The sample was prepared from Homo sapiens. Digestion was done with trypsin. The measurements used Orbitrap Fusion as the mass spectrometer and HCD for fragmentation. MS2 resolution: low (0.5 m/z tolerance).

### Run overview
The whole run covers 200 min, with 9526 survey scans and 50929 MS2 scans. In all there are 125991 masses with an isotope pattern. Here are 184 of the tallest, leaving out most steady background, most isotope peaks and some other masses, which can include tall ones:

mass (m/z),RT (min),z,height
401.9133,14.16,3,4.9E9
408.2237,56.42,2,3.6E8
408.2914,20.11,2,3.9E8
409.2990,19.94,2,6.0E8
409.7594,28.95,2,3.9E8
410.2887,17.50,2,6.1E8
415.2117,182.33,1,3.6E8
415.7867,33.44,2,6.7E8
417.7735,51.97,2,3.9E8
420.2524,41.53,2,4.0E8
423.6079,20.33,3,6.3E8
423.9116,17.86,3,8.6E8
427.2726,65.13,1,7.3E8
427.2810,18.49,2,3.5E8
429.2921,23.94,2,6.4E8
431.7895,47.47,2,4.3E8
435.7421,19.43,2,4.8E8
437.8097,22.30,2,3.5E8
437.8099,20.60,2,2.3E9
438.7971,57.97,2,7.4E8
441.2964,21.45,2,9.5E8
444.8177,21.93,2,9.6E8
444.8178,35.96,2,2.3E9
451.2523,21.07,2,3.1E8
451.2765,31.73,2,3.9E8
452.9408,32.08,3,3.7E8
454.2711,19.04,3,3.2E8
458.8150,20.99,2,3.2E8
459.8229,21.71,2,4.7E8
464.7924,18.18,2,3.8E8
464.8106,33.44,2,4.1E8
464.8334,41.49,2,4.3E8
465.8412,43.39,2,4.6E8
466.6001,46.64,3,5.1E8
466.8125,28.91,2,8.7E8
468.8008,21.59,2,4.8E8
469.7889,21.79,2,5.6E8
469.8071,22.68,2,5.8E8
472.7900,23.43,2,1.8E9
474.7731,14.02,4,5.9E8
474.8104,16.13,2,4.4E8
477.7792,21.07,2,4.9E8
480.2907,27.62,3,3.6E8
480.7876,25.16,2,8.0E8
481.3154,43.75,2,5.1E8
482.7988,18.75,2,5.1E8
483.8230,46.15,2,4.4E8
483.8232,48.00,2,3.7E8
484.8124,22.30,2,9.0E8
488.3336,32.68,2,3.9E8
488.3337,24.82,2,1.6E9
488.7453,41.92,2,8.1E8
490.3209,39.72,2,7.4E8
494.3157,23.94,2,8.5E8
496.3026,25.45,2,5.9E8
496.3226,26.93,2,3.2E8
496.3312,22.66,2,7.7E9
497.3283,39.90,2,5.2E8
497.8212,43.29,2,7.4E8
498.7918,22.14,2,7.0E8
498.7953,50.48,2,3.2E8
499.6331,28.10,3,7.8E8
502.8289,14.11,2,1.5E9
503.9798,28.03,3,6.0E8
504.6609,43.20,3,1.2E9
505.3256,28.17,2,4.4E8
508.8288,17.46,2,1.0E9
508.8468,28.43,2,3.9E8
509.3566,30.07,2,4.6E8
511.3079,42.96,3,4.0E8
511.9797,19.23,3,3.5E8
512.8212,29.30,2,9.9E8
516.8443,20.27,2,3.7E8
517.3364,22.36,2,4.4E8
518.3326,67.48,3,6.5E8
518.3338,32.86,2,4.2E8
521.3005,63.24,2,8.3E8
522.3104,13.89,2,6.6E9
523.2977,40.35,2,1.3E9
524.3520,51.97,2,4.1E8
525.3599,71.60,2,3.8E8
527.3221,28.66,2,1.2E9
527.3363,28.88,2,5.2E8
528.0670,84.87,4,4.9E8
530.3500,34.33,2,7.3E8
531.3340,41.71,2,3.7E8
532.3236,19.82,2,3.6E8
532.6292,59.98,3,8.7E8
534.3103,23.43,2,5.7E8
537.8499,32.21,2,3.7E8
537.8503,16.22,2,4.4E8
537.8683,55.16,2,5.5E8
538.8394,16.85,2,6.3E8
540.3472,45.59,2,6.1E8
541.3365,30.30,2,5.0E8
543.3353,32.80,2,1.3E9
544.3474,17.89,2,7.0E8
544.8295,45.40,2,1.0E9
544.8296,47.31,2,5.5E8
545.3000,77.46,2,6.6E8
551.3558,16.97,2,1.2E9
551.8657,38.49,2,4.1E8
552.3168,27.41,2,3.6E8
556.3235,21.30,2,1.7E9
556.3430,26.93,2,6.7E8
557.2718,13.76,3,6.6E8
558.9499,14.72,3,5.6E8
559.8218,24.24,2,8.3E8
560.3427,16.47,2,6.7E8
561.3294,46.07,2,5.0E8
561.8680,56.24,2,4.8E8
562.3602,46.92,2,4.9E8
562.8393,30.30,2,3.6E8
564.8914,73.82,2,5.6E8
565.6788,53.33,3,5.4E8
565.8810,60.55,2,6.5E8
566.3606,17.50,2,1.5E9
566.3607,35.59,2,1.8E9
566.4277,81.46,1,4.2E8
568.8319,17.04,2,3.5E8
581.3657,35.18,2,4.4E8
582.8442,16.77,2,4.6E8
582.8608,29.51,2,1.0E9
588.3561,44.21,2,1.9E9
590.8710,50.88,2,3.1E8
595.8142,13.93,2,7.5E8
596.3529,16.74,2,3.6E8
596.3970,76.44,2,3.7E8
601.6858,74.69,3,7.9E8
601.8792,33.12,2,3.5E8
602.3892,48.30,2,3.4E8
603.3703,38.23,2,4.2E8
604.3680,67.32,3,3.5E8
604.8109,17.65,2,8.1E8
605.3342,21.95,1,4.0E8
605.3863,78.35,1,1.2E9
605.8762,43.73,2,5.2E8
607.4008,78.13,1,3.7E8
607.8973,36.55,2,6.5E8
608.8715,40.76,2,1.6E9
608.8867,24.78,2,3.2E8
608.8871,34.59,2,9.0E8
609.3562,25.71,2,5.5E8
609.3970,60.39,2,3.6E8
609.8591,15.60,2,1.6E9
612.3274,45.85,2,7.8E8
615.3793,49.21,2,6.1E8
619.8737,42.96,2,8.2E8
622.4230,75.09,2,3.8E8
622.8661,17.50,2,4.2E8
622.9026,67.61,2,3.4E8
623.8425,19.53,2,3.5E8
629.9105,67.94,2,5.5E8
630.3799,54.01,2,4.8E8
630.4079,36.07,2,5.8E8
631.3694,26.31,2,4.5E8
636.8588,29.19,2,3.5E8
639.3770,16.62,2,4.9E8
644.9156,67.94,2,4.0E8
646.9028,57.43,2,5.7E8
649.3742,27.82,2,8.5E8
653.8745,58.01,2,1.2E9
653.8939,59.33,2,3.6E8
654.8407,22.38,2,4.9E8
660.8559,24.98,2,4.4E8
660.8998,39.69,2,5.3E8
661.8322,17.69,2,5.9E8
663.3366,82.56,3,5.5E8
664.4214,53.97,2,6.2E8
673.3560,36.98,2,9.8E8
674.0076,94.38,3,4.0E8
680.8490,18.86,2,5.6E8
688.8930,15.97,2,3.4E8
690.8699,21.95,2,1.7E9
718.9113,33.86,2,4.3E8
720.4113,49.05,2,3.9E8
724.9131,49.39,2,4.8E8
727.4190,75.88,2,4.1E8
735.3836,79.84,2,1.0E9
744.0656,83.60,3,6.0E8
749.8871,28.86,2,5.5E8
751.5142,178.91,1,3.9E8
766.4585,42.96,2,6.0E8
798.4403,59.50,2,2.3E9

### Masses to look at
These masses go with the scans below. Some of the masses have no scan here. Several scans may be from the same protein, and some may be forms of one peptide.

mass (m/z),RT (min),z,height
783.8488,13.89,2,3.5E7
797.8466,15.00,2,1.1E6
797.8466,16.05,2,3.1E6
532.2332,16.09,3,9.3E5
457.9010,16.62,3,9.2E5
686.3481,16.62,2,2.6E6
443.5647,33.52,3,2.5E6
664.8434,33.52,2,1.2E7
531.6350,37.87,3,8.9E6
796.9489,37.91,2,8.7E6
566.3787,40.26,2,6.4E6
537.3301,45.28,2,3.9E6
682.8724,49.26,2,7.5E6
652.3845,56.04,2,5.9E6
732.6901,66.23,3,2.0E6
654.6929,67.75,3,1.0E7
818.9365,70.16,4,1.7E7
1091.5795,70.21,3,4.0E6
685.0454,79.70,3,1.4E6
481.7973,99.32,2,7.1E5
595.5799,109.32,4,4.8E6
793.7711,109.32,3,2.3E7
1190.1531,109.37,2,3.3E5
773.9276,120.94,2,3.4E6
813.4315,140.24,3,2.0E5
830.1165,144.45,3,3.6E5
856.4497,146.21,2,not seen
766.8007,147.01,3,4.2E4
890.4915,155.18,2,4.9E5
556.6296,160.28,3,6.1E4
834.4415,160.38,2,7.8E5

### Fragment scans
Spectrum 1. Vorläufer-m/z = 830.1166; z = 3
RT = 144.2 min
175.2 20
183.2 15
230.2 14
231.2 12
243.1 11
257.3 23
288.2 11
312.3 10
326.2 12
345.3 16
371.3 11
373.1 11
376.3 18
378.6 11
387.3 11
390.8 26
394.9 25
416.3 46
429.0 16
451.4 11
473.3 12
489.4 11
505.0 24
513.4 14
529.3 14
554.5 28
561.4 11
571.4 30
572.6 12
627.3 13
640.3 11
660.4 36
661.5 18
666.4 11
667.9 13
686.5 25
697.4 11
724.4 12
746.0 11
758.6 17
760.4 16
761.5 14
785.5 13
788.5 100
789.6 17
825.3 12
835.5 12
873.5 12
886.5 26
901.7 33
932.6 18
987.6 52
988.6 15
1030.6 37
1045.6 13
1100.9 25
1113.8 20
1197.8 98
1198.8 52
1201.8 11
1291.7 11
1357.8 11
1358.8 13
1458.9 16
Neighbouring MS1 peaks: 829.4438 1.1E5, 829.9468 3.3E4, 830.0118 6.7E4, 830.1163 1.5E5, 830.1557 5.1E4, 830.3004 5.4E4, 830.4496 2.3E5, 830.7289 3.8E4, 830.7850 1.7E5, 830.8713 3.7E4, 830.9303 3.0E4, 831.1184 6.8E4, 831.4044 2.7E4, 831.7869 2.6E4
Putative peptide: [+229.1629]-DAPFQLETC[+57.0215]PLTTVDALVLR
Est. probability: 99%
Also possible: n/a
Source protein: Transmembrane protein 161A (TMEM161A, Q9NX61)
Annotated peaks: 175.2 y1, 288.2 y2, 345.3 b1, 387.3 y3, 416.3 b2, 513.4 b3, 554.5 y5-NH3, 571.4 y5, 572.6 y5 isotope, 660.4 b4, 661.5 b4 isotope, 686.5 y6, 785.5 y7, 788.5 b5, 789.6 b5 isotope, 873.5 a6, 886.5 y8, 901.7 b6, 987.6 y9, 1030.6 b7, 1197.8 y11, 1198.8 y11 isotope, 1291.7 b9, 1357.8 y12, 1458.9 y13

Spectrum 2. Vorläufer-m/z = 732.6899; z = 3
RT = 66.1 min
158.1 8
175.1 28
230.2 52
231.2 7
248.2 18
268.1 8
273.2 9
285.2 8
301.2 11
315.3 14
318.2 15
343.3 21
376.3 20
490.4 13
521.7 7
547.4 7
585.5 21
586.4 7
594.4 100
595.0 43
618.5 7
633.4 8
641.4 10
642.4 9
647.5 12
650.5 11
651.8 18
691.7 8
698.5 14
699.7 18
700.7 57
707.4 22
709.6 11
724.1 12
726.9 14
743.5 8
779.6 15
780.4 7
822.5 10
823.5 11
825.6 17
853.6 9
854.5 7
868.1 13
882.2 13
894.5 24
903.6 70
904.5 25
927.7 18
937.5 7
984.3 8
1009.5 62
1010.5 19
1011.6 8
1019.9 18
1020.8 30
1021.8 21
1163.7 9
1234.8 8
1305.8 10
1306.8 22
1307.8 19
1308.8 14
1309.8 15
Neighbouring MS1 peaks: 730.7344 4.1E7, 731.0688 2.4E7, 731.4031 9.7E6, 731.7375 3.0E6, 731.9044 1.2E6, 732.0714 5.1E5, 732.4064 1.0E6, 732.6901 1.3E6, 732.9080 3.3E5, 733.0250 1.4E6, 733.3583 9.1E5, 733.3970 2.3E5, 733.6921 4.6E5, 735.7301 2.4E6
Putative peptide: [+229.1629]-LFC[+57.0215]EDDQRPVC[+57.0215]LVC[+57.0215]R
Est. probability: 99%
Also possible: n/a
Source protein: E3 ubiquitin-protein ligase TRIM4 (TRIM4, Q9C037)
Annotated peaks: 158.1 y1-NH3, 175.1 y1, 315.3 a1, 318.2 y2-NH3, 343.3 b1, 490.4 b2, 547.4 y4, 594.4 y9++, 647.5 b8++, 650.5 b3, 651.8 y10++, 707.4 y5, 709.6 y11++, 726.9 prec-H2O+++, 779.6 b4, 780.4 b4 isotope, 825.6 b11++, 882.2 b12++, 894.5 b5, 903.6 y7, 904.5 y7 isotope, 927.7 y14++, 1009.5 b6, 1010.5 b6 isotope

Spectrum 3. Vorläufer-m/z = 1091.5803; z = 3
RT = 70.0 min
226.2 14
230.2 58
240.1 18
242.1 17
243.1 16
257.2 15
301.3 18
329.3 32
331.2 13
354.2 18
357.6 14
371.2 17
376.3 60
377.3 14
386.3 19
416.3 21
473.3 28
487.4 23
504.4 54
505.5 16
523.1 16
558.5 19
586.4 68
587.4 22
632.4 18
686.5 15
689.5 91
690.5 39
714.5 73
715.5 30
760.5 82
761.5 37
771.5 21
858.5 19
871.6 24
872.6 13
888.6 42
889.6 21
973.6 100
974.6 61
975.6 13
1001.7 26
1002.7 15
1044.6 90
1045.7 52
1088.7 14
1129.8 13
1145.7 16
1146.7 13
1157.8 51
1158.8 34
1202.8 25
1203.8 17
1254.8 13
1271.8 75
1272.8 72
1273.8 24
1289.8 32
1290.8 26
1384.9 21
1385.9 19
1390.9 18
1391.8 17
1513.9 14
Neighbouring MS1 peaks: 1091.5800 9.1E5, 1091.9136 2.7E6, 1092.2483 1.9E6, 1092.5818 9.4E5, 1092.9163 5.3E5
Putative peptide: [+229.1629]-VSGLQGSDALNIQQNQTSGGSLQAGQQK[+229.1629]
Est. probability: 99%
Also possible: n/a
Source protein: Transcription factor Sp1 (SP1, P08047)
Annotated peaks: 301.3 a1, 329.3 b1, 376.3 y1, 377.3 y1 isotope, 386.3 b6++, 416.3 b2, 473.3 b3, 487.4 y2-NH3 or b8++, 504.4 y2, 505.5 y2 isotope, 523.1 b9++, 558.5 a4, 586.4 b4, 587.4 b4 isotope, 632.4 y3, 689.5 y4, 690.5 y4 isotope, 714.5 b5, 715.5 b5 isotope, 760.5 y5, 761.5 y5 isotope, 771.5 b6, 858.5 b7, 871.6 y6-NH3, 872.6 y6-NH3 isotope, 888.6 y6, 889.6 y6 isotope, 973.6 b8, 974.6 b8 isotope, 1001.7 y7, 1002.7 y7 isotope, 1044.6 b9, 1045.7 b9 isotope, 1088.7 y8, 1145.7 y9, 1146.7 y9 isotope, 1157.8 b10, 1158.8 b10 isotope, 1202.8 y10, 1203.8 y10 isotope, 1254.8 b11-NH3, 1271.8 b11, 1272.8 b11 isotope, 1289.8 y11, 1290.8 y11 isotope, 1384.9 b12, 1385.9 b12 isotope, 1390.9 y12, 1391.8 y12 isotope

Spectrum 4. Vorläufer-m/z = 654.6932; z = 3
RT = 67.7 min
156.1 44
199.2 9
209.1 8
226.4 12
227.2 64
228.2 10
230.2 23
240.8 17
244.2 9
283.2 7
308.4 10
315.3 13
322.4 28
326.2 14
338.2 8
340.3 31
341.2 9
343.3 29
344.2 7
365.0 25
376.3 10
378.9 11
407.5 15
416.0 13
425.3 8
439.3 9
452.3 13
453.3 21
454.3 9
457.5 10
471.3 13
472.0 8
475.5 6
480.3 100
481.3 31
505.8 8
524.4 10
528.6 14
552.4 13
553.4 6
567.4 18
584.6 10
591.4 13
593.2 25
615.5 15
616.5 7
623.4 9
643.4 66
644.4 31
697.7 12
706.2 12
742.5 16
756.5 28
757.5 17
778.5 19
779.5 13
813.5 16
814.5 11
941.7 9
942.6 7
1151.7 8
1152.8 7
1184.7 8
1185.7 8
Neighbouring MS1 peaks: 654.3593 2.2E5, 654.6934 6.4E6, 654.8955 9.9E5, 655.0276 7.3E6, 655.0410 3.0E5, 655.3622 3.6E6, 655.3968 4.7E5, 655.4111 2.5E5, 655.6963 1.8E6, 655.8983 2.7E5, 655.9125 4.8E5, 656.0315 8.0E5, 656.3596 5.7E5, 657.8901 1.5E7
Putative peptide: [+229.1629]-IHYIGQNEPELLVAH
Est. probability: 99%
Also possible: n/a
Source protein: Heme oxygenase 2 (HMOX2, P30519)
Annotated peaks: 156.1 y1, 209.1 y2-H2O, 227.2 y2, 240.8 b2++, 315.3 a1, 322.4 b3++, 326.2 y3, 343.3 b1, 378.9 b4++, 407.5 b5++, 439.3 y4, 452.3 a2, 471.3 b6++, 480.3 b2, 481.3 b2 isotope, 528.6 b7++, 552.4 y5, 553.4 y5 isotope, 593.2 b8++, 615.5 a3, 643.4 b3, 644.4 b3 isotope, 706.2 b10++, 756.5 b4, 757.5 b4 isotope, 778.5 y7, 813.5 b5, 814.5 b5 isotope, 941.7 b6, 1184.7 b8, 1185.7 b8 isotope

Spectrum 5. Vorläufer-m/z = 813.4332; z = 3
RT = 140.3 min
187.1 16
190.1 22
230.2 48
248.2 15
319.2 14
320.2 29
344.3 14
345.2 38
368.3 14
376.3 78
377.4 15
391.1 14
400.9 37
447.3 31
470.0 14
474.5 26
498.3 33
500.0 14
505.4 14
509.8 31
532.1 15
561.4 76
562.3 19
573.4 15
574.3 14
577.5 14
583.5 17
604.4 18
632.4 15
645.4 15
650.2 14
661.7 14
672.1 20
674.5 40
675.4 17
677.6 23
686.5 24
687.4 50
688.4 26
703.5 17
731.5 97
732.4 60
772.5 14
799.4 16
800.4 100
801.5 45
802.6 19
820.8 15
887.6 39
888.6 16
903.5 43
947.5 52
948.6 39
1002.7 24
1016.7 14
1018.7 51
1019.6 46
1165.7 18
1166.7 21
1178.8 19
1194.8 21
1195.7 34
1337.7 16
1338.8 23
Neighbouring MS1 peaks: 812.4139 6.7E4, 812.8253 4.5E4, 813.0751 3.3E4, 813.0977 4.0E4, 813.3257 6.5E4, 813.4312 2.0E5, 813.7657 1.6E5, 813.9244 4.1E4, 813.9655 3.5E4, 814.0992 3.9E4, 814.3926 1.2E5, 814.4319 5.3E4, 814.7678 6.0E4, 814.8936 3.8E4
Putative peptide: [+229.1629]-DPMNLFAFGDVDGVGINAK[+229.1629]
Est. probability: 99%
Also possible: n/a
Source protein: NHL repeat-containing protein 2 (NHLRC2, Q8NBF2)
Annotated peaks: 345.2 b1, 376.3 y1, 377.4 y1 isotope, 400.9 b5++, 447.3 y2, 474.5 b6++, 561.4 y3, 562.3 y3 isotope, 573.4 b3, 583.5 b8++, 674.5 y4, 675.4 y4 isotope, 687.4 b4, 688.4 b4 isotope, 731.5 y5, 732.4 y5 isotope, 772.5 a5, 800.4 b5, 801.5 b5 isotope, 887.6 y7, 888.6 y7 isotope, 947.5 b6, 948.6 b6 isotope, 1002.7 y8, 1018.7 b7, 1165.7 b8, 1337.7 b10

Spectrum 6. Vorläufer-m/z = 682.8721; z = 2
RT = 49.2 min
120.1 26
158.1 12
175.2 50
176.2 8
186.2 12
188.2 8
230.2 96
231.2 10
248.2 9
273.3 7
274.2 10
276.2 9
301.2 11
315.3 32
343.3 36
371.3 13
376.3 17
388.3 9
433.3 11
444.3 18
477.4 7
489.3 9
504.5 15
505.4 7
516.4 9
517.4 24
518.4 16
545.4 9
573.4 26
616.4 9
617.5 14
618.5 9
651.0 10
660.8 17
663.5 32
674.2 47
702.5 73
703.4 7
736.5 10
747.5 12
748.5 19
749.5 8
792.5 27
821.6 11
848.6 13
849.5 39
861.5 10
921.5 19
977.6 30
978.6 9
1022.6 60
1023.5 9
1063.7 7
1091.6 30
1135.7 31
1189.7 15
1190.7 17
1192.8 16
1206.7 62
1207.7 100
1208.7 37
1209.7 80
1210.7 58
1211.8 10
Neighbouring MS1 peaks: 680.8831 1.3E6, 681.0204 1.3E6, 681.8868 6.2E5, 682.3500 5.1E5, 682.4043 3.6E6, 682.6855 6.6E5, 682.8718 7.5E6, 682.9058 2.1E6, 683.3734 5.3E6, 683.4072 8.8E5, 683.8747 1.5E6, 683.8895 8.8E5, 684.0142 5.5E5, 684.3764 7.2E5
Putative peptide: [+229.1629]-LTEEFQNVR
Est. probability: 99%
Also possible: n/a
Source protein: rRNA methyltransferase 2, mitochondrial (MRM2, Q9UI43)
Annotated peaks: 120.1 immonium F, 158.1 y1-NH3, 175.2 y1, 274.2 y2, 315.3 a1, 343.3 b1, 371.3 y3-NH3, 388.3 y3, 444.3 b2, 516.4 y4, 545.4 a3, 573.4 b3, 663.5 y5, 674.2 prec-H2O++, 702.5 b4, 703.4 b4 isotope, 792.5 y6, 821.6 a5, 849.5 b5, 921.5 y7, 977.6 b6, 978.6 b6 isotope, 1022.6 y8, 1023.5 y8 isotope, 1063.7 a7, 1091.6 b7, 1190.7 b8

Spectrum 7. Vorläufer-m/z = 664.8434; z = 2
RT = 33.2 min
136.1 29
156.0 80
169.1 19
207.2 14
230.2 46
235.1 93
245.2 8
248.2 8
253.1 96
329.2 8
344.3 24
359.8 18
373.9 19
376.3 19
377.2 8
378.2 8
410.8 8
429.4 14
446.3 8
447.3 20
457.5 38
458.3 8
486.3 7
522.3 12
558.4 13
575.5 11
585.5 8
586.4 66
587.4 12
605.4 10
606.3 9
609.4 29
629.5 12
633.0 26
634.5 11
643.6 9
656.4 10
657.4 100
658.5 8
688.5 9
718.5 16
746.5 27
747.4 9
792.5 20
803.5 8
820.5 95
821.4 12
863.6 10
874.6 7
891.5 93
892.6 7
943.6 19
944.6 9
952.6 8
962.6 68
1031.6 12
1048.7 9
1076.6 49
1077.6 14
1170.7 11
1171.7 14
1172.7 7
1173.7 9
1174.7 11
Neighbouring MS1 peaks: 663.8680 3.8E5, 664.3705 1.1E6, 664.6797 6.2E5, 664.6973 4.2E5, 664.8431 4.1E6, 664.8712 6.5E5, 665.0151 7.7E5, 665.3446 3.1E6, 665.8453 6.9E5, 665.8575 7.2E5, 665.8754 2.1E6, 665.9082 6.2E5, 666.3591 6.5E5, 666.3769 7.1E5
Putative peptide: [+229.1629]-NLEAYAANPH
Est. probability: 99%
Also possible: n/a
Source protein: Suppressor of SWI4 1 homolog (PPAN, Q9NQ55)
Annotated peaks: 136.1 immonium Y, 156.0 y1, 235.1 y2-H2O, 253.1 y2, 344.3 b1, 429.4 a2, 457.5 b2, 558.4 a3, 586.4 b3, 587.4 b3 isotope, 629.5 a4, 657.4 b4, 658.5 b4 isotope, 792.5 a5, 803.5 b5-NH3, 820.5 b5, 821.4 b5 isotope, 863.6 a6, 874.6 b6-NH3, 891.5 b6, 892.6 b6 isotope, 962.6 b7, 1076.6 b8, 1077.6 b8 isotope, 1173.7 b9

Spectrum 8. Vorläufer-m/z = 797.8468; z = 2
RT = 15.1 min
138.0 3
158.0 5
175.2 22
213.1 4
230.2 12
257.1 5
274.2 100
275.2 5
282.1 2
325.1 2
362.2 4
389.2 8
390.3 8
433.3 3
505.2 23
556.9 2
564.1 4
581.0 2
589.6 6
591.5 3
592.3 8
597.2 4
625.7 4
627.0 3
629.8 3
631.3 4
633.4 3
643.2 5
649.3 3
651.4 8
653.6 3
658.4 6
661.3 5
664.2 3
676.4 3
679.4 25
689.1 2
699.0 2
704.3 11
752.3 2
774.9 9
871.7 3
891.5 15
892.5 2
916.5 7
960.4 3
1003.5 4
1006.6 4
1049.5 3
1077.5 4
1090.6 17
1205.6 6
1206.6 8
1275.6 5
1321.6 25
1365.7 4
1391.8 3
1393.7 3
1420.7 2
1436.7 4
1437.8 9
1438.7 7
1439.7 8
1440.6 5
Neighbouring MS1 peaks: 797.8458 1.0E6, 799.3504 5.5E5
Putative peptide: [+229.1629]-C[+57.0215]DSSPDS[+27.9949]AEDVR
Est. probability: 85%
Also possible: other (15%)
Source protein: Alpha-2-HS-glycoprotein (AHSG, P12763, Bos taurus), a common contaminant
Annotated peaks: 175.2 y1, 274.2 y2, 362.2 a1, 389.2 y3, 390.3 b1, 505.2 b2, 592.3 b3, 651.4 a4, 661.3 b4-H2O, 679.4 b4, 704.3 y6, 891.5 b6, 892.5 b6 isotope, 916.5 y8, 1003.5 y9, 1049.5 a8, 1077.5 b8, 1090.6 y10, 1205.6 y11, 1206.6 b9, 1321.6 b10, 1420.7 b11

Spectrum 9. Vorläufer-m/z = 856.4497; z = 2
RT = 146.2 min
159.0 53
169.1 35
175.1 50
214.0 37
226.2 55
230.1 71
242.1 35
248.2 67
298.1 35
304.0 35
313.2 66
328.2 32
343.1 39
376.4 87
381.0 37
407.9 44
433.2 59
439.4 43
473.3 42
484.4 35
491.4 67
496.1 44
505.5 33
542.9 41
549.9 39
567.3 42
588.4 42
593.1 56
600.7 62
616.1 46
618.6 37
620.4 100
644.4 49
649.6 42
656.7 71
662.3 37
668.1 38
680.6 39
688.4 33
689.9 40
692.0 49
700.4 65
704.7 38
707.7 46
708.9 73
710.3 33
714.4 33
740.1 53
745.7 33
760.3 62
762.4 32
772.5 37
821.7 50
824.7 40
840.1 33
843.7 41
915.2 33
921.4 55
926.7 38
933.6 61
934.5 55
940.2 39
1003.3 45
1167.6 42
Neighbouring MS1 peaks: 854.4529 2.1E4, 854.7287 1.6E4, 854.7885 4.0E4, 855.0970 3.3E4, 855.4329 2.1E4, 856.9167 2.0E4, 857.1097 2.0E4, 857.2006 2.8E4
Putative peptide: no reliable match

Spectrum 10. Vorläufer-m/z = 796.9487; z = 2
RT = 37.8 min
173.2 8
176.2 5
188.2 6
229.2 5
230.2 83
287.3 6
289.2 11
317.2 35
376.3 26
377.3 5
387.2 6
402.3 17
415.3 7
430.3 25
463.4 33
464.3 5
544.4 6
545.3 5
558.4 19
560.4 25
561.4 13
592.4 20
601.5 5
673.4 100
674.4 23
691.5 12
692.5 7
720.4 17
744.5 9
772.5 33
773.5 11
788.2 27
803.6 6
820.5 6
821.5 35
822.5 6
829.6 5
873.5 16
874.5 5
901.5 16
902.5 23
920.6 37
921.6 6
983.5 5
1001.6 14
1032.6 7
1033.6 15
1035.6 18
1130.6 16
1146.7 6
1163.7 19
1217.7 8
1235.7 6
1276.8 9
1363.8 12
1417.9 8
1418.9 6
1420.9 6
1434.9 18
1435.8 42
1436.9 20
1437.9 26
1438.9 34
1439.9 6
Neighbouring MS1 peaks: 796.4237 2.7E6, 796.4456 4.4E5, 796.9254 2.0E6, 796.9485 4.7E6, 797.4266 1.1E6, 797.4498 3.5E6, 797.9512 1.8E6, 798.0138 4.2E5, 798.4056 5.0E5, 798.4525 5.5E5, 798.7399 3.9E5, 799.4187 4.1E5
Putative peptide: [+229.1629]-SIQDVTQESK[+229.1629]
Est. probability: 99%
Also possible: n/a
Source protein: Extended synaptotagmin-1 (ESYT1, Q9BSJ8)
Annotated peaks: 289.2 a1, 317.2 b1, 376.3 y1, 377.3 y1 isotope, 402.3 a2, 430.3 b2, 463.4 y2, 464.3 y2 isotope, 558.4 b3, 592.4 y3, 673.4 b4, 674.4 b4 isotope, 720.4 y4, 744.5 a5, 772.5 b5, 773.5 b5 isotope, 788.2 prec-H2O++, 803.6 y5-H2O, 821.5 y5, 822.5 y5 isotope, 873.5 b6, 874.5 b6 isotope, 902.5 y6-H2O, 920.6 y6, 921.6 y6 isotope, 983.5 b7-H2O, 1001.6 b7, 1035.6 y7, 1130.6 b8, 1146.7 y8-NH3, 1163.7 y8, 1217.7 b9, 1276.8 y9

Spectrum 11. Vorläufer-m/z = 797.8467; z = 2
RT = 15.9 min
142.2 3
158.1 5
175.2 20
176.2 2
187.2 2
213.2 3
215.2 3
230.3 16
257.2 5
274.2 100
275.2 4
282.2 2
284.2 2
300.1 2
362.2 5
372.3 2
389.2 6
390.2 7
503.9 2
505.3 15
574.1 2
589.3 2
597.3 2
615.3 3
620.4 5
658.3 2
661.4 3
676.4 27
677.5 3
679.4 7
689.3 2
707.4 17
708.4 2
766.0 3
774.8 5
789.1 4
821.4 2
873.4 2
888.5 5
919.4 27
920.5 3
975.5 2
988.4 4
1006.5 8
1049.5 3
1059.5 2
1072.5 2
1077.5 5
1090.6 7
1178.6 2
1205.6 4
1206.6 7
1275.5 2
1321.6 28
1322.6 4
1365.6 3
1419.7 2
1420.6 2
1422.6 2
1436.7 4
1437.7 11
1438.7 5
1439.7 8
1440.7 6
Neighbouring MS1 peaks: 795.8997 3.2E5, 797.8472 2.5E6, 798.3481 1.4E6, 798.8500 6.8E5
The same precursor as scan 8. A modification may sit on another residue here, which would move the fragments between the two sites. Recurring here: that scan's b9, b10, b11, y1, y2, y3, y10 and y11.
Putative peptide: [+229.1629]-C[+57.0215]DS[+27.9949]SPDSAEDVR
Est. probability: 85%
Also possible: other (15%)
Source protein: Alpha-2-HS-glycoprotein (AHSG, P12763, Bos taurus), a common contaminant
Annotated peaks: 158.1 y1-NH3, 175.2 y1, 257.2 y2-NH3, 274.2 y2, 362.2 a1, 372.3 y3-NH3, 389.2 y3, 390.2 b1, 505.3 b2, 589.3 y5, 620.4 b3, 676.4 y6, 677.5 y6 isotope, 679.4 a4, 689.3 b4-H2O, 707.4 b4, 708.4 b4 isotope, 789.1 prec-H2O++, 888.5 y8, 919.4 b6, 920.5 b6 isotope, 975.5 y9, 988.4 b7-H2O, 1006.5 b7, 1049.5 a8, 1059.5 b8-H2O, 1072.5 y10-H2O, 1077.5 b8, 1090.6 y10, 1178.6 a9, 1205.6 y11, 1206.6 b9, 1321.6 b10, 1322.6 b10 isotope, 1420.6 b11

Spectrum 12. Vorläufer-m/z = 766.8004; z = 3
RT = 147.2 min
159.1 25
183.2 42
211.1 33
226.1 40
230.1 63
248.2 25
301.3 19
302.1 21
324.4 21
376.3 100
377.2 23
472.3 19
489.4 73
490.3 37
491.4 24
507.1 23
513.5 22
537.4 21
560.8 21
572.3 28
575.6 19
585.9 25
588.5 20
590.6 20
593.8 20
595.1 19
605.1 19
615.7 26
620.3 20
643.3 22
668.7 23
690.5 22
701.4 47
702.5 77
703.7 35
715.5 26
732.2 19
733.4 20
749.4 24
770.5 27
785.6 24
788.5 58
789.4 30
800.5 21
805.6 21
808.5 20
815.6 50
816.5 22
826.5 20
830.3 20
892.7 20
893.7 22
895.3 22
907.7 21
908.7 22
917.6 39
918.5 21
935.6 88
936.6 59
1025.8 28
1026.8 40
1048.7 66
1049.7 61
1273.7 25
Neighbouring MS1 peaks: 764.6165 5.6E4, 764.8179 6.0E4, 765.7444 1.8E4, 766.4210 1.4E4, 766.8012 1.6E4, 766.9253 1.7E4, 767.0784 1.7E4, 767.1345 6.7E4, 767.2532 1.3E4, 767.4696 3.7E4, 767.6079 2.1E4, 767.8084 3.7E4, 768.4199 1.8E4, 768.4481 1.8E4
Putative peptide: [+229.1629]-QTLESFIPQPLINVIK[+229.1629]
Est. probability: 99%
Also possible: n/a
Source protein: tRNA (cytosine(34)-C(5))-methyltransferase, mitochondrial (NSUN3, Q9H649)
Annotated peaks: 376.3 y1, 377.2 y1 isotope, 489.4 y2, 513.5 y7++, 572.3 b3, 588.5 y3, 701.4 b4, 702.5 y4, 703.7 y4 isotope, 770.5 b5-H2O, 788.5 b5, 789.4 b5 isotope, 815.6 y5, 816.5 y5 isotope, 935.6 b6, 936.6 b6 isotope, 1025.8 y7, 1048.7 b7, 1273.7 b9

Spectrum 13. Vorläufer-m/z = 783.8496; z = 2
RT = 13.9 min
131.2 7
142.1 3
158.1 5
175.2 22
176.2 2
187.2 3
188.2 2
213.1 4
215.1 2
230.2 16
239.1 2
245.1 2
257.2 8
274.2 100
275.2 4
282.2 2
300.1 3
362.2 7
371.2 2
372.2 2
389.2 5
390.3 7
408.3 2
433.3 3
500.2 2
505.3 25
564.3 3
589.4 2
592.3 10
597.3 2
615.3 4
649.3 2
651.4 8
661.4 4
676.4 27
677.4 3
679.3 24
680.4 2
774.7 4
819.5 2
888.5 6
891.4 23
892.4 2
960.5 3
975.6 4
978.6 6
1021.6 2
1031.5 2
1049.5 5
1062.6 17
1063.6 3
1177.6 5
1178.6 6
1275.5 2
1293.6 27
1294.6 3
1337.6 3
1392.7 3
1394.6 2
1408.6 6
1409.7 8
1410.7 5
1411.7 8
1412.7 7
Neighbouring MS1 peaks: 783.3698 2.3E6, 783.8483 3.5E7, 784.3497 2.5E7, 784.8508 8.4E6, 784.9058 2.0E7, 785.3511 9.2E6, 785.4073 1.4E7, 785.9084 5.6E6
Against scan 11, the neutral mass is about 27.99 Da lighter. The peaks in common include scan 11's b2, y1, y2, y3, y5, y6, y8 and y9. Moved by the same mass: that scan's b3 to 592.3, b4 to 679.3, b6 to 891.4, b7 to 978.6, b8 to 1049.5.
Putative peptide: [+229.1629]-C[+57.0215]DSSPDSAEDVR
Est. probability: 99%
Also possible: n/a
Source protein: Alpha-2-HS-glycoprotein (AHSG, P12763, Bos taurus), a common contaminant
Annotated peaks: 158.1 y1-NH3, 175.2 y1, 257.2 y2-NH3, 274.2 y2, 362.2 a1, 371.2 y3-H2O, 389.2 y3, 390.3 b1, 505.3 b2, 564.3 a3, 589.4 y5, 592.3 b3, 651.4 a4, 661.4 b4-H2O, 676.4 y6, 677.4 y6 isotope, 679.3 b4, 680.4 b4 isotope, 888.5 y8, 891.4 b6, 892.4 b6 isotope, 960.5 b7-H2O, 975.6 y9, 978.6 b7, 1021.6 a8, 1031.5 b8-H2O, 1049.5 b8, 1062.6 y10, 1063.6 y10 isotope, 1177.6 y11, 1178.6 b9, 1275.5 b10-H2O, 1293.6 b10, 1294.6 b10 isotope, 1392.7 b11

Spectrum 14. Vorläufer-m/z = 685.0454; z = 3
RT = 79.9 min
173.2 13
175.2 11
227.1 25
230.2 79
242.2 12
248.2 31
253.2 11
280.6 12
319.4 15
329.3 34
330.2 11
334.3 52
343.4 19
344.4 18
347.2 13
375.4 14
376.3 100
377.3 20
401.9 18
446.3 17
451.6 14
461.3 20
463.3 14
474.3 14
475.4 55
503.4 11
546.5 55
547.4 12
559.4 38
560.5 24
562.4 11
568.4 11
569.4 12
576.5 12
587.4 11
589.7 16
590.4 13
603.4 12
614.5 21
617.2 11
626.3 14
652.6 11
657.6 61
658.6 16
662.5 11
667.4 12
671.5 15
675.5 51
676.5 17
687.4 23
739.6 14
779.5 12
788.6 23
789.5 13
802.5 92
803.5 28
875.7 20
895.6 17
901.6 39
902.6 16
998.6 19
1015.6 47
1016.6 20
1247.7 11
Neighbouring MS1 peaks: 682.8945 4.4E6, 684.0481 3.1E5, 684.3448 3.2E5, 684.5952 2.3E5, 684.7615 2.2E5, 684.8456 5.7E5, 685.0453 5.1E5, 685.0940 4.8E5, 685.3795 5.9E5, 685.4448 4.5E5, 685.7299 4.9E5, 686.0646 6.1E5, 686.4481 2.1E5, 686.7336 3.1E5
Putative peptide: [+229.1629]-SEIQDVNYSLEAVK[+229.1629]
Est. probability: 99%
Also possible: n/a
Source protein: E3 ubiquitin-protein ligase TRIM4 (TRIM4, Q9C037)
Annotated peaks: 376.3 y1, 377.3 y1 isotope, 446.3 b2, 475.4 y2, 546.5 y3, 547.4 y3 isotope, 559.4 b3, 626.3 y9++, 675.5 y4, 676.5 y4 isotope, 687.4 b4, 788.6 y5, 789.5 y5 isotope, 802.5 b5, 803.5 b5 isotope, 875.7 y6, 901.6 b6, 902.6 b6 isotope, 1015.6 b7, 1016.6 b7 isotope

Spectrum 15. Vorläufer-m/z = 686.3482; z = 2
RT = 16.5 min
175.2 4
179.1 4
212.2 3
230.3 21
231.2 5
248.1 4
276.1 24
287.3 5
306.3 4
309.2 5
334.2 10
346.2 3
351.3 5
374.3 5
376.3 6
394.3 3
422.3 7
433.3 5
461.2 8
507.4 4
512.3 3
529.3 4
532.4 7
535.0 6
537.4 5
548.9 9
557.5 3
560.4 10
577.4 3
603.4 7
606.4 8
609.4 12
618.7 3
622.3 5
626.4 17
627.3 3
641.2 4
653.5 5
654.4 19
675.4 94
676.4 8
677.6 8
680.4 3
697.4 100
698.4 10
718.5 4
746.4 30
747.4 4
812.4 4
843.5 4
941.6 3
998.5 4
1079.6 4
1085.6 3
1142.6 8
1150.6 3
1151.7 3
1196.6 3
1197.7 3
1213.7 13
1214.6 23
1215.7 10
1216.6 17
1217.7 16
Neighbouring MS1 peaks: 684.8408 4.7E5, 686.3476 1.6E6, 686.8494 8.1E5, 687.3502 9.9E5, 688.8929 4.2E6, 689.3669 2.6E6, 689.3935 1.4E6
Putative peptide: [+229.1629]-GSSVDAPPRPC[+57.0215]
Est. probability: 99%
Also possible: n/a
Source protein: Extended synaptotagmin-1 (ESYT1, Q9BSJ8)
Annotated peaks: 179.1 y1, 276.1 y2, 287.3 b1, 346.2 a2, 374.3 b2, 433.3 a3, 461.2 b3, 512.3 y4-NH3, 529.3 y4, 532.4 a4, 548.9 b9++, 560.4 b4, 609.4 y5-NH3, 626.4 y5, 627.3 y5 isotope, 675.4 b5, 676.4 b5 isotope, 677.6 prec-H2O++, 680.4 y6-NH3, 697.4 y6, 698.4 y6 isotope, 746.4 b6, 747.4 b6 isotope, 812.4 y7, 843.5 b7, 998.5 y9, 1079.6 b9-NH3, 1085.6 y10

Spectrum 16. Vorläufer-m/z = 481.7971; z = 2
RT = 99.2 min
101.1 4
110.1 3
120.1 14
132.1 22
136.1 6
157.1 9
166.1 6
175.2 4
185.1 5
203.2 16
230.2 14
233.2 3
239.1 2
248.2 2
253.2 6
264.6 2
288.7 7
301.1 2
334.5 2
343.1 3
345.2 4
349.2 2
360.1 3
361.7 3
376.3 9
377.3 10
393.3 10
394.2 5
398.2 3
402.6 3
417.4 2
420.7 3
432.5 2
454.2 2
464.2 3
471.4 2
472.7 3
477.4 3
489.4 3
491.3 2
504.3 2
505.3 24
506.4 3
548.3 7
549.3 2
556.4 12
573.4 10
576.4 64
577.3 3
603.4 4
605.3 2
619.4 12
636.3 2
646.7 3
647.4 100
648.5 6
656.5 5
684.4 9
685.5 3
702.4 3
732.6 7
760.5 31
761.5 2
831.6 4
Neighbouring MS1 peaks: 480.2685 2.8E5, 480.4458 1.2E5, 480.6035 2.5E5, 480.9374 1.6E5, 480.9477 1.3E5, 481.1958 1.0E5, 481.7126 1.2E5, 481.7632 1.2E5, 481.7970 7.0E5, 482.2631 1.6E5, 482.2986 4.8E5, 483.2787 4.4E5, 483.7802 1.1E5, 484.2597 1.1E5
Putative peptide: [+229.1629]-FQAALAL
Est. probability: 99%
Also possible: n/a
Source protein: KIF-binding protein (KIFBP, Q96EK5) (or a close relative)
Annotated peaks: 120.1 immonium F, 132.1 y1, 203.2 y2, 349.2 a1, 377.3 b1, 477.4 a2, 505.3 b2, 506.4 b2 isotope, 548.3 a3, 576.4 b3, 577.3 b3 isotope, 619.4 a4, 647.4 b4, 648.5 b4 isotope, 760.5 b5, 761.5 b5 isotope, 831.6 b6

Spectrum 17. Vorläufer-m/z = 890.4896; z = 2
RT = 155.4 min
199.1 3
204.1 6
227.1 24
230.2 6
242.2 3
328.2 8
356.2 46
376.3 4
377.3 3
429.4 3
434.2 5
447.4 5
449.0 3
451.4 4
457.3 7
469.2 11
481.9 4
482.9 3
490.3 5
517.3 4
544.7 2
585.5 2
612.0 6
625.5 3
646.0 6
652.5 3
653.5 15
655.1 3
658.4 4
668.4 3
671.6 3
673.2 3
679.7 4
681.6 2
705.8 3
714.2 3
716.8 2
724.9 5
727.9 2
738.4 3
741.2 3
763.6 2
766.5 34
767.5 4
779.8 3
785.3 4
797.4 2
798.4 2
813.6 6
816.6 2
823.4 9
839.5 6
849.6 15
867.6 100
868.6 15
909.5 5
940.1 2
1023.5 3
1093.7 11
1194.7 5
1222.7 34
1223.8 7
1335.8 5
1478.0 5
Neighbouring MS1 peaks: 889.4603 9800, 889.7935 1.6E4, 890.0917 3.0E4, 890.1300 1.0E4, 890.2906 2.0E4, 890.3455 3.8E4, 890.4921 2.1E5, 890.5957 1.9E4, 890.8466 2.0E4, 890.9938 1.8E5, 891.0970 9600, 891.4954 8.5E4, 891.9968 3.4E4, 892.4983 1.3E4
Putative peptide: [+229.1629]-FIYITPEELAAVAN
Est. probability: 99%
Also possible: n/a
Source protein: DDRGK domain-containing protein 1 (DDRGK1, Q96HY6)
Annotated peaks: 204.1 y2, 356.2 y4-H2O, 377.3 b1, 490.3 b2, 625.5 a3, 653.5 b3, 766.5 b4, 767.5 b4 isotope, 816.6 y8, 849.6 b5-H2O, 867.6 b5, 868.6 b5 isotope, 1093.7 b7, 1194.7 a8, 1222.7 b8, 1223.8 b8 isotope, 1335.8 b9, 1478.0 b11

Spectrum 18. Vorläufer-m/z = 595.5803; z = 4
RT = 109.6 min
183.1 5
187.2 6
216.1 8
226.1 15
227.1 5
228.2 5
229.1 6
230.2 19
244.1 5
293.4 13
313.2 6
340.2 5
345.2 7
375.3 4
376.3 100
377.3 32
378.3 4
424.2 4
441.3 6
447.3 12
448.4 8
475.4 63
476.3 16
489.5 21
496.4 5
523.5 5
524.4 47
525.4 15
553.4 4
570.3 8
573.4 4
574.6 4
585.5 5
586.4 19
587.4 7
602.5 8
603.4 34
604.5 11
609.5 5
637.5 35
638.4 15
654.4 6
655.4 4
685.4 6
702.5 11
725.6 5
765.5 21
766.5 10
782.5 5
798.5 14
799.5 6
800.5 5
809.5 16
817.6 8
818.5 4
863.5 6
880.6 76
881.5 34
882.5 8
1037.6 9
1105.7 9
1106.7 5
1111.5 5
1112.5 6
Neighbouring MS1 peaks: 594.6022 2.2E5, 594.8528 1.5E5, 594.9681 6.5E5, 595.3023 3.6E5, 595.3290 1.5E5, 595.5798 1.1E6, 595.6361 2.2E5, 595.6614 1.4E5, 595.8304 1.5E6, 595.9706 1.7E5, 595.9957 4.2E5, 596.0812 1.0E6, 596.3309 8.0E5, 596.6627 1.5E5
Putative peptide: [+229.1629]-FFLQDPQSQELDVQVK[+229.1629]
Est. probability: 99%
Also possible: n/a
Source protein: Extended synaptotagmin-1 (ESYT1, Q9BSJ8)
Annotated peaks: 376.3 y1, 475.4 y2, 476.3 y2 isotope, 489.5 b6++, 496.4 a2, 524.4 b2, 525.4 b2 isotope, 586.4 y3-NH3, 587.4 y3-NH3 isotope, 603.4 y3, 604.5 y3 isotope, 609.5 a3, 637.5 b3, 638.4 b3 isotope, 702.5 y4, 725.6 b10++, 765.5 b4, 766.5 b4 isotope, 817.6 y5, 818.5 y5 isotope, 880.6 b5, 881.5 b5 isotope, 1105.7 b7, 1106.7 b7 isotope

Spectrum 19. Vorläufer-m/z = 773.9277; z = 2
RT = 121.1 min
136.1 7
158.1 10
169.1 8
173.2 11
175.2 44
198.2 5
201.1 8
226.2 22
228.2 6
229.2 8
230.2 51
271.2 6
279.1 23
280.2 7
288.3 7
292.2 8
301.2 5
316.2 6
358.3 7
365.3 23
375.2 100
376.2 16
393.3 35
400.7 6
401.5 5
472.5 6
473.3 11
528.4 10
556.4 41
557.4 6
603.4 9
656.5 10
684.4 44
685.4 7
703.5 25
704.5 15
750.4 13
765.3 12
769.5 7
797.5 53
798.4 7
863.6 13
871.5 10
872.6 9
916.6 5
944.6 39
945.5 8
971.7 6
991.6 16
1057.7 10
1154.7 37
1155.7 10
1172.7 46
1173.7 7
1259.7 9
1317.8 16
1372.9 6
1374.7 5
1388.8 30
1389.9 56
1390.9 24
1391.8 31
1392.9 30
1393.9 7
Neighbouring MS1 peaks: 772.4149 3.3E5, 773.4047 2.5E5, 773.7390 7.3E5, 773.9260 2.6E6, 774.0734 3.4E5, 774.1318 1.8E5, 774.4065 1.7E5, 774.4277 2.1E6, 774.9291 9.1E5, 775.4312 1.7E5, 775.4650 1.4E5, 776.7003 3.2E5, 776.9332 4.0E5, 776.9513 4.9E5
Putative peptide: [+229.1629]-YYQLFLDSLR
Est. probability: 99%
Also possible: n/a
Source protein: KIF-binding protein (KIFBP, Q96EK5)
Annotated peaks: 136.1 immonium Y, 158.1 y1-NH3, 175.2 y1, 271.2 y2-NH3, 288.3 y2, 358.3 y3-NH3, 365.3 a1, 375.2 y3, 376.2 y3 isotope, 393.3 b1, 473.3 y4-NH3, 528.4 a2, 556.4 b2, 557.4 b2 isotope, 603.4 y5, 656.5 a3, 684.4 b3, 685.4 b3 isotope, 750.4 y6, 769.5 a4, 797.5 b4, 798.4 b4 isotope, 863.6 y7, 916.6 a5, 944.6 b5, 945.5 b5 isotope, 991.6 y8, 1057.7 b6, 1154.7 y9, 1155.7 y9 isotope, 1172.7 b7, 1173.7 b7 isotope, 1259.7 b8, 1372.9 b9

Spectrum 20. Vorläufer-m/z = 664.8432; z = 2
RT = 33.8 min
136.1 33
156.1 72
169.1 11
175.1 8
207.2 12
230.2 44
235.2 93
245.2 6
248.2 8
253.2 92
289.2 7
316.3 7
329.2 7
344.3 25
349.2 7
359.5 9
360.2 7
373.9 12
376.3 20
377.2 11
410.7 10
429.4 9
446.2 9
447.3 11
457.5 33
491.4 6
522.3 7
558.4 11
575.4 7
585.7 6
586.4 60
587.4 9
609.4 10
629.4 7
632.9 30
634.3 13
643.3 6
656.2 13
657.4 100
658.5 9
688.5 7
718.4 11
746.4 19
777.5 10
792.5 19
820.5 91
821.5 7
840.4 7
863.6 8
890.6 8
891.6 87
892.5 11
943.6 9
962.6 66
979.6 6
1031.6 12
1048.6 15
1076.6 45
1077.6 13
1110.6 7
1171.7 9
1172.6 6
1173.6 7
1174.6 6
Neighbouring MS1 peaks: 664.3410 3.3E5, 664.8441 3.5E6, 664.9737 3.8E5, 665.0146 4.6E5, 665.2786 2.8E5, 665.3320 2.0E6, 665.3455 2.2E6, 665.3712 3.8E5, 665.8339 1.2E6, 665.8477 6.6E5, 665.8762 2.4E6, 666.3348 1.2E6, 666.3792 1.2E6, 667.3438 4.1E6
The same precursor as scan 7. The peaks in common include that scan's b4, b5, b6, b7, b8, b9, y1 and y2.
Putative peptide: [+229.1629]-NLEAYAANPH
Est. probability: 99%
Also possible: n/a
Source protein: Suppressor of SWI4 1 homolog (PPAN, Q9NQ55)
Annotated peaks: 136.1 immonium Y, 156.1 y1, 235.2 y2-H2O, 253.2 y2, 316.3 a1, 344.3 b1, 349.2 y3-H2O, 429.4 a2, 457.5 b2, 491.4 y5-H2O, 558.4 a3, 586.4 b3, 587.4 b3 isotope, 629.4 a4, 657.4 b4, 658.5 b4 isotope, 792.5 a5, 820.5 b5, 821.5 b5 isotope, 863.6 a6, 891.6 b6, 892.5 b6 isotope, 962.6 b7, 1048.6 a8, 1076.6 b8, 1077.6 b8 isotope, 1173.6 b9, 1174.6 b9 isotope

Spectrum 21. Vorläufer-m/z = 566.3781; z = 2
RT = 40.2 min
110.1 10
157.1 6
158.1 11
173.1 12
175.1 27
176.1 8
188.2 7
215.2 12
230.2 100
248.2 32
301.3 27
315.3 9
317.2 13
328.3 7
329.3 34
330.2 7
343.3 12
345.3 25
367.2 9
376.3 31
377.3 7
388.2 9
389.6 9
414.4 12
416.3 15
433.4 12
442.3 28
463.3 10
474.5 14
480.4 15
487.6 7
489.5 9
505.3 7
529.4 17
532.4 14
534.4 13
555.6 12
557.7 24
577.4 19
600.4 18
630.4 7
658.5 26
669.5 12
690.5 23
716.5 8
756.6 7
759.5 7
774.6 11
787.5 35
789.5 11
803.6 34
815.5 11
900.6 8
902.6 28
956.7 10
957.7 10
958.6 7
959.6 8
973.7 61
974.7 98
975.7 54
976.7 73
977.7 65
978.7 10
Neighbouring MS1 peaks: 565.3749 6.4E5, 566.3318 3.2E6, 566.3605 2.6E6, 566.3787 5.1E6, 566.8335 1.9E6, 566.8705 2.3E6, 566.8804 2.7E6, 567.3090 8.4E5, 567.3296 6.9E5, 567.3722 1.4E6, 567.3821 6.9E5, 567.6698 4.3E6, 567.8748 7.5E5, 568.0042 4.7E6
Putative peptide: [+229.1629]-SVLAVGK[+229.1629]
Est. probability: 90%
Also possible: n/a
Source protein: Transmembrane protein 132B (TMEM132B, Q14DG7)
Annotated peaks: 317.2 b1, 376.3 y1, 377.3 y1 isotope, 388.2 a2, 416.3 b2, 433.4 y2, 529.4 b3, 532.4 y3, 557.7 prec-H2O++, 600.4 b4, 716.5 y5, 756.6 b6, 815.5 y6

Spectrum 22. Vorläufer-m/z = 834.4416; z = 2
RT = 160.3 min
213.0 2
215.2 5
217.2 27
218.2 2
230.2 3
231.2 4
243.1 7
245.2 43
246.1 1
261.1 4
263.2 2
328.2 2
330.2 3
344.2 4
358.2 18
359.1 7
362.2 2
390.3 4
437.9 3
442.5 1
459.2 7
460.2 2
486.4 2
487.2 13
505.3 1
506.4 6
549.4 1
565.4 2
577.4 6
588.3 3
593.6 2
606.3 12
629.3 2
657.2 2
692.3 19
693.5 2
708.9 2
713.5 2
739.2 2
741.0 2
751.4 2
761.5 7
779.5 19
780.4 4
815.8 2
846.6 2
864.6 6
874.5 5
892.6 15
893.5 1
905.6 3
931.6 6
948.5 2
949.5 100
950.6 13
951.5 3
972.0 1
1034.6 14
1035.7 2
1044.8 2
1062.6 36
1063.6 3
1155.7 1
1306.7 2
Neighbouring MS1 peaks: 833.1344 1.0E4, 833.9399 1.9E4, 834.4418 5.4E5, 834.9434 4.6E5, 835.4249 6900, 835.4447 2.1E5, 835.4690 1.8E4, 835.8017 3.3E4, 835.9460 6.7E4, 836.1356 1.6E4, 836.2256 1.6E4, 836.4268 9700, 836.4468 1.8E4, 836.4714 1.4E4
Putative peptide: [+229.1629]-EFADSLGIPFLET
Est. probability: 99%
Also possible: n/a
Source protein: Ras-related protein Rab-1A (RAB1A, P62820) (or a close relative)
Annotated peaks: 231.2 y2-H2O, 344.2 y3-H2O, 362.2 y3, 506.4 b2, 549.4 a3, 577.4 b3, 588.3 y5-H2O, 606.3 y5, 692.3 b4, 693.5 b4 isotope, 751.4 a5, 761.5 b5-H2O, 779.5 b5, 780.4 b5 isotope, 864.6 a6, 874.5 b6-H2O, 892.6 b6, 893.5 b6 isotope, 931.6 b7-H2O, 949.5 b7, 950.6 b7 isotope, 1034.6 a8, 1044.8 b8-H2O, 1062.6 b8, 1063.6 b8 isotope, 1306.7 b10

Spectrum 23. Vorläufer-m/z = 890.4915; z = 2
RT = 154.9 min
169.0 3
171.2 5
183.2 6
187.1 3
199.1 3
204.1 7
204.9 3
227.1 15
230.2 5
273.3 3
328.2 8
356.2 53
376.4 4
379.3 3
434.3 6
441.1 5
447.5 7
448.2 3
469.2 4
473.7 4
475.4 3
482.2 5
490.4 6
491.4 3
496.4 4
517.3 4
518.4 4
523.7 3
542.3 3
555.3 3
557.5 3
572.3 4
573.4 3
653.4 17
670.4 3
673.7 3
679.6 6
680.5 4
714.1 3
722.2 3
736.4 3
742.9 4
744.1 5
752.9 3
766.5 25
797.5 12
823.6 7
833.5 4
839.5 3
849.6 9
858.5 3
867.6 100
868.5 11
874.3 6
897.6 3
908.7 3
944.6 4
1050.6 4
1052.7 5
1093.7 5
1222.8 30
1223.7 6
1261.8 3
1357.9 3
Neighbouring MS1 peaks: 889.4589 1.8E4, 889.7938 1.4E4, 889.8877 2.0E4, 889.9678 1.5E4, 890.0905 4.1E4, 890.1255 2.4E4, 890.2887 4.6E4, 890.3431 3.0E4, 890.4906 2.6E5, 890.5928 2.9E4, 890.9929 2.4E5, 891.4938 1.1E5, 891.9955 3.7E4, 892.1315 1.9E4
The same precursor as scan 17. Recurring here: scan 17's b2, b3, b4, b5, b7, b8 and y2.
Putative peptide: [+229.1629]-FIYITPEELAAVAN
Est. probability: 99%
Also possible: n/a
Source protein: DDRGK domain-containing protein 1 (DDRGK1, Q96HY6)
Annotated peaks: 187.1 y2-NH3, 204.1 y2, 356.2 y4-H2O, 490.4 b2, 653.4 b3, 670.4 y7-NH3, 766.5 b4, 839.5 a5, 849.6 b5-H2O, 867.6 b5, 868.5 b5 isotope, 1093.7 b7, 1222.8 b8, 1223.7 b8 isotope

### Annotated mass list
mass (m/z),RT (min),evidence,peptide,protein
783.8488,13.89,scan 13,[+229.1629]-C[+57.0215]DSSPDSAEDVR,"AHSG of Bos taurus, a contaminant"
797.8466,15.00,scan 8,[+229.1629]-C[+57.0215]DSSPDS[+27.9949]AEDVR,"AHSG of Bos taurus, a contaminant"
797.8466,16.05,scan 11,[+229.1629]-C[+57.0215]DS[+27.9949]SPDSAEDVR,"AHSG of Bos taurus, a contaminant"
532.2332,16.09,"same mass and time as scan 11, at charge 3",[+229.1629]-C[+57.0215]DS[+27.9949]SPDSAEDVR,"AHSG of Bos taurus, a contaminant"
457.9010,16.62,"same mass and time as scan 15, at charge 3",[+229.1629]-GSSVDAPPRPC[+57.0215],ESYT1
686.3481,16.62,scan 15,[+229.1629]-GSSVDAPPRPC[+57.0215],ESYT1
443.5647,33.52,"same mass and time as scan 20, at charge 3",[+229.1629]-NLEAYAANPH,PPAN
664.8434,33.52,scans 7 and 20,[+229.1629]-NLEAYAANPH,PPAN
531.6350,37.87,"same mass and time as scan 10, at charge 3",[+229.1629]-SIQDVTQESK[+229.1629],ESYT1
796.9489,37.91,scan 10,[+229.1629]-SIQDVTQESK[+229.1629],ESYT1
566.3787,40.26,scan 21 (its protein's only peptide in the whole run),[+229.1629]-SVLAVGK[+229.1629],TMEM132B (rests on one peptide)
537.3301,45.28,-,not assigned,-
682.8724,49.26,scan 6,[+229.1629]-LTEEFQNVR,MRM2
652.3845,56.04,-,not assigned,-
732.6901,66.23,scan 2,[+229.1629]-LFC[+57.0215]EDDQRPVC[+57.0215]LVC[+57.0215]R,TRIM4
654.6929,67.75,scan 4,[+229.1629]-IHYIGQNEPELLVAH,HMOX2
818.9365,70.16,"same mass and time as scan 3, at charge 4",[+229.1629]-VSGLQGSDALNIQQNQTSGGSLQAGQQK[+229.1629],SP1
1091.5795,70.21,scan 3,[+229.1629]-VSGLQGSDALNIQQNQTSGGSLQAGQQK[+229.1629],SP1
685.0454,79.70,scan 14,[+229.1629]-SEIQDVNYSLEAVK[+229.1629],TRIM4
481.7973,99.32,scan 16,[+229.1629]-FQAALAL,KIFBP (or a close relative)
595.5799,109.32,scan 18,[+229.1629]-FFLQDPQSQELDVQVK[+229.1629],ESYT1
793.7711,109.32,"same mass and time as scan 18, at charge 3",[+229.1629]-FFLQDPQSQELDVQVK[+229.1629],ESYT1
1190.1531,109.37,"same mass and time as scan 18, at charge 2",[+229.1629]-FFLQDPQSQELDVQVK[+229.1629],ESYT1
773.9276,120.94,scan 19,[+229.1629]-YYQLFLDSLR,KIFBP
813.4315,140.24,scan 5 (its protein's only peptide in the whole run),[+229.1629]-DPMNLFAFGDVDGVGINAK[+229.1629],NHLRC2 (rests on one peptide)
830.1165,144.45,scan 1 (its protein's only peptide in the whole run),[+229.1629]-DAPFQLETC[+57.0215]PLTTVDALVLR,TMEM161A (rests on one peptide)
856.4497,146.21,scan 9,not assigned,-
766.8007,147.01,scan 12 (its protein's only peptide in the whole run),[+229.1629]-QTLESFIPQPLINVIK[+229.1629],NSUN3 (rests on one peptide)
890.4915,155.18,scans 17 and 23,[+229.1629]-FIYITPEELAAVAN,DDRGK1
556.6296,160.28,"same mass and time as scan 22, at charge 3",[+229.1629]-EFADSLGIPFLET,RAB1A (or a close relative)
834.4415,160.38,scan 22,[+229.1629]-EFADSLGIPFLET,RAB1A (or a close relative)

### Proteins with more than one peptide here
- Scans 2 and 14: 2 peptides of E3 ubiquitin-protein ligase TRIM4 (TRIM4, Q9C037). These scans cover residues 96-110 and 275-288 of its 500 residues.
- Scans 10, 15 and 18: 3 peptides of Extended synaptotagmin-1 (ESYT1, Q9BSJ8). These scans cover residues 506-515, 531-546 and 625-635 of its 1104 residues.
- Scans 16 and 19: 2 peptides of KIF-binding protein (KIFBP, Q96EK5). These scans cover residues 13-19 and 516-525 of its 621 residues. 1 of the peptides could also come from a close relative.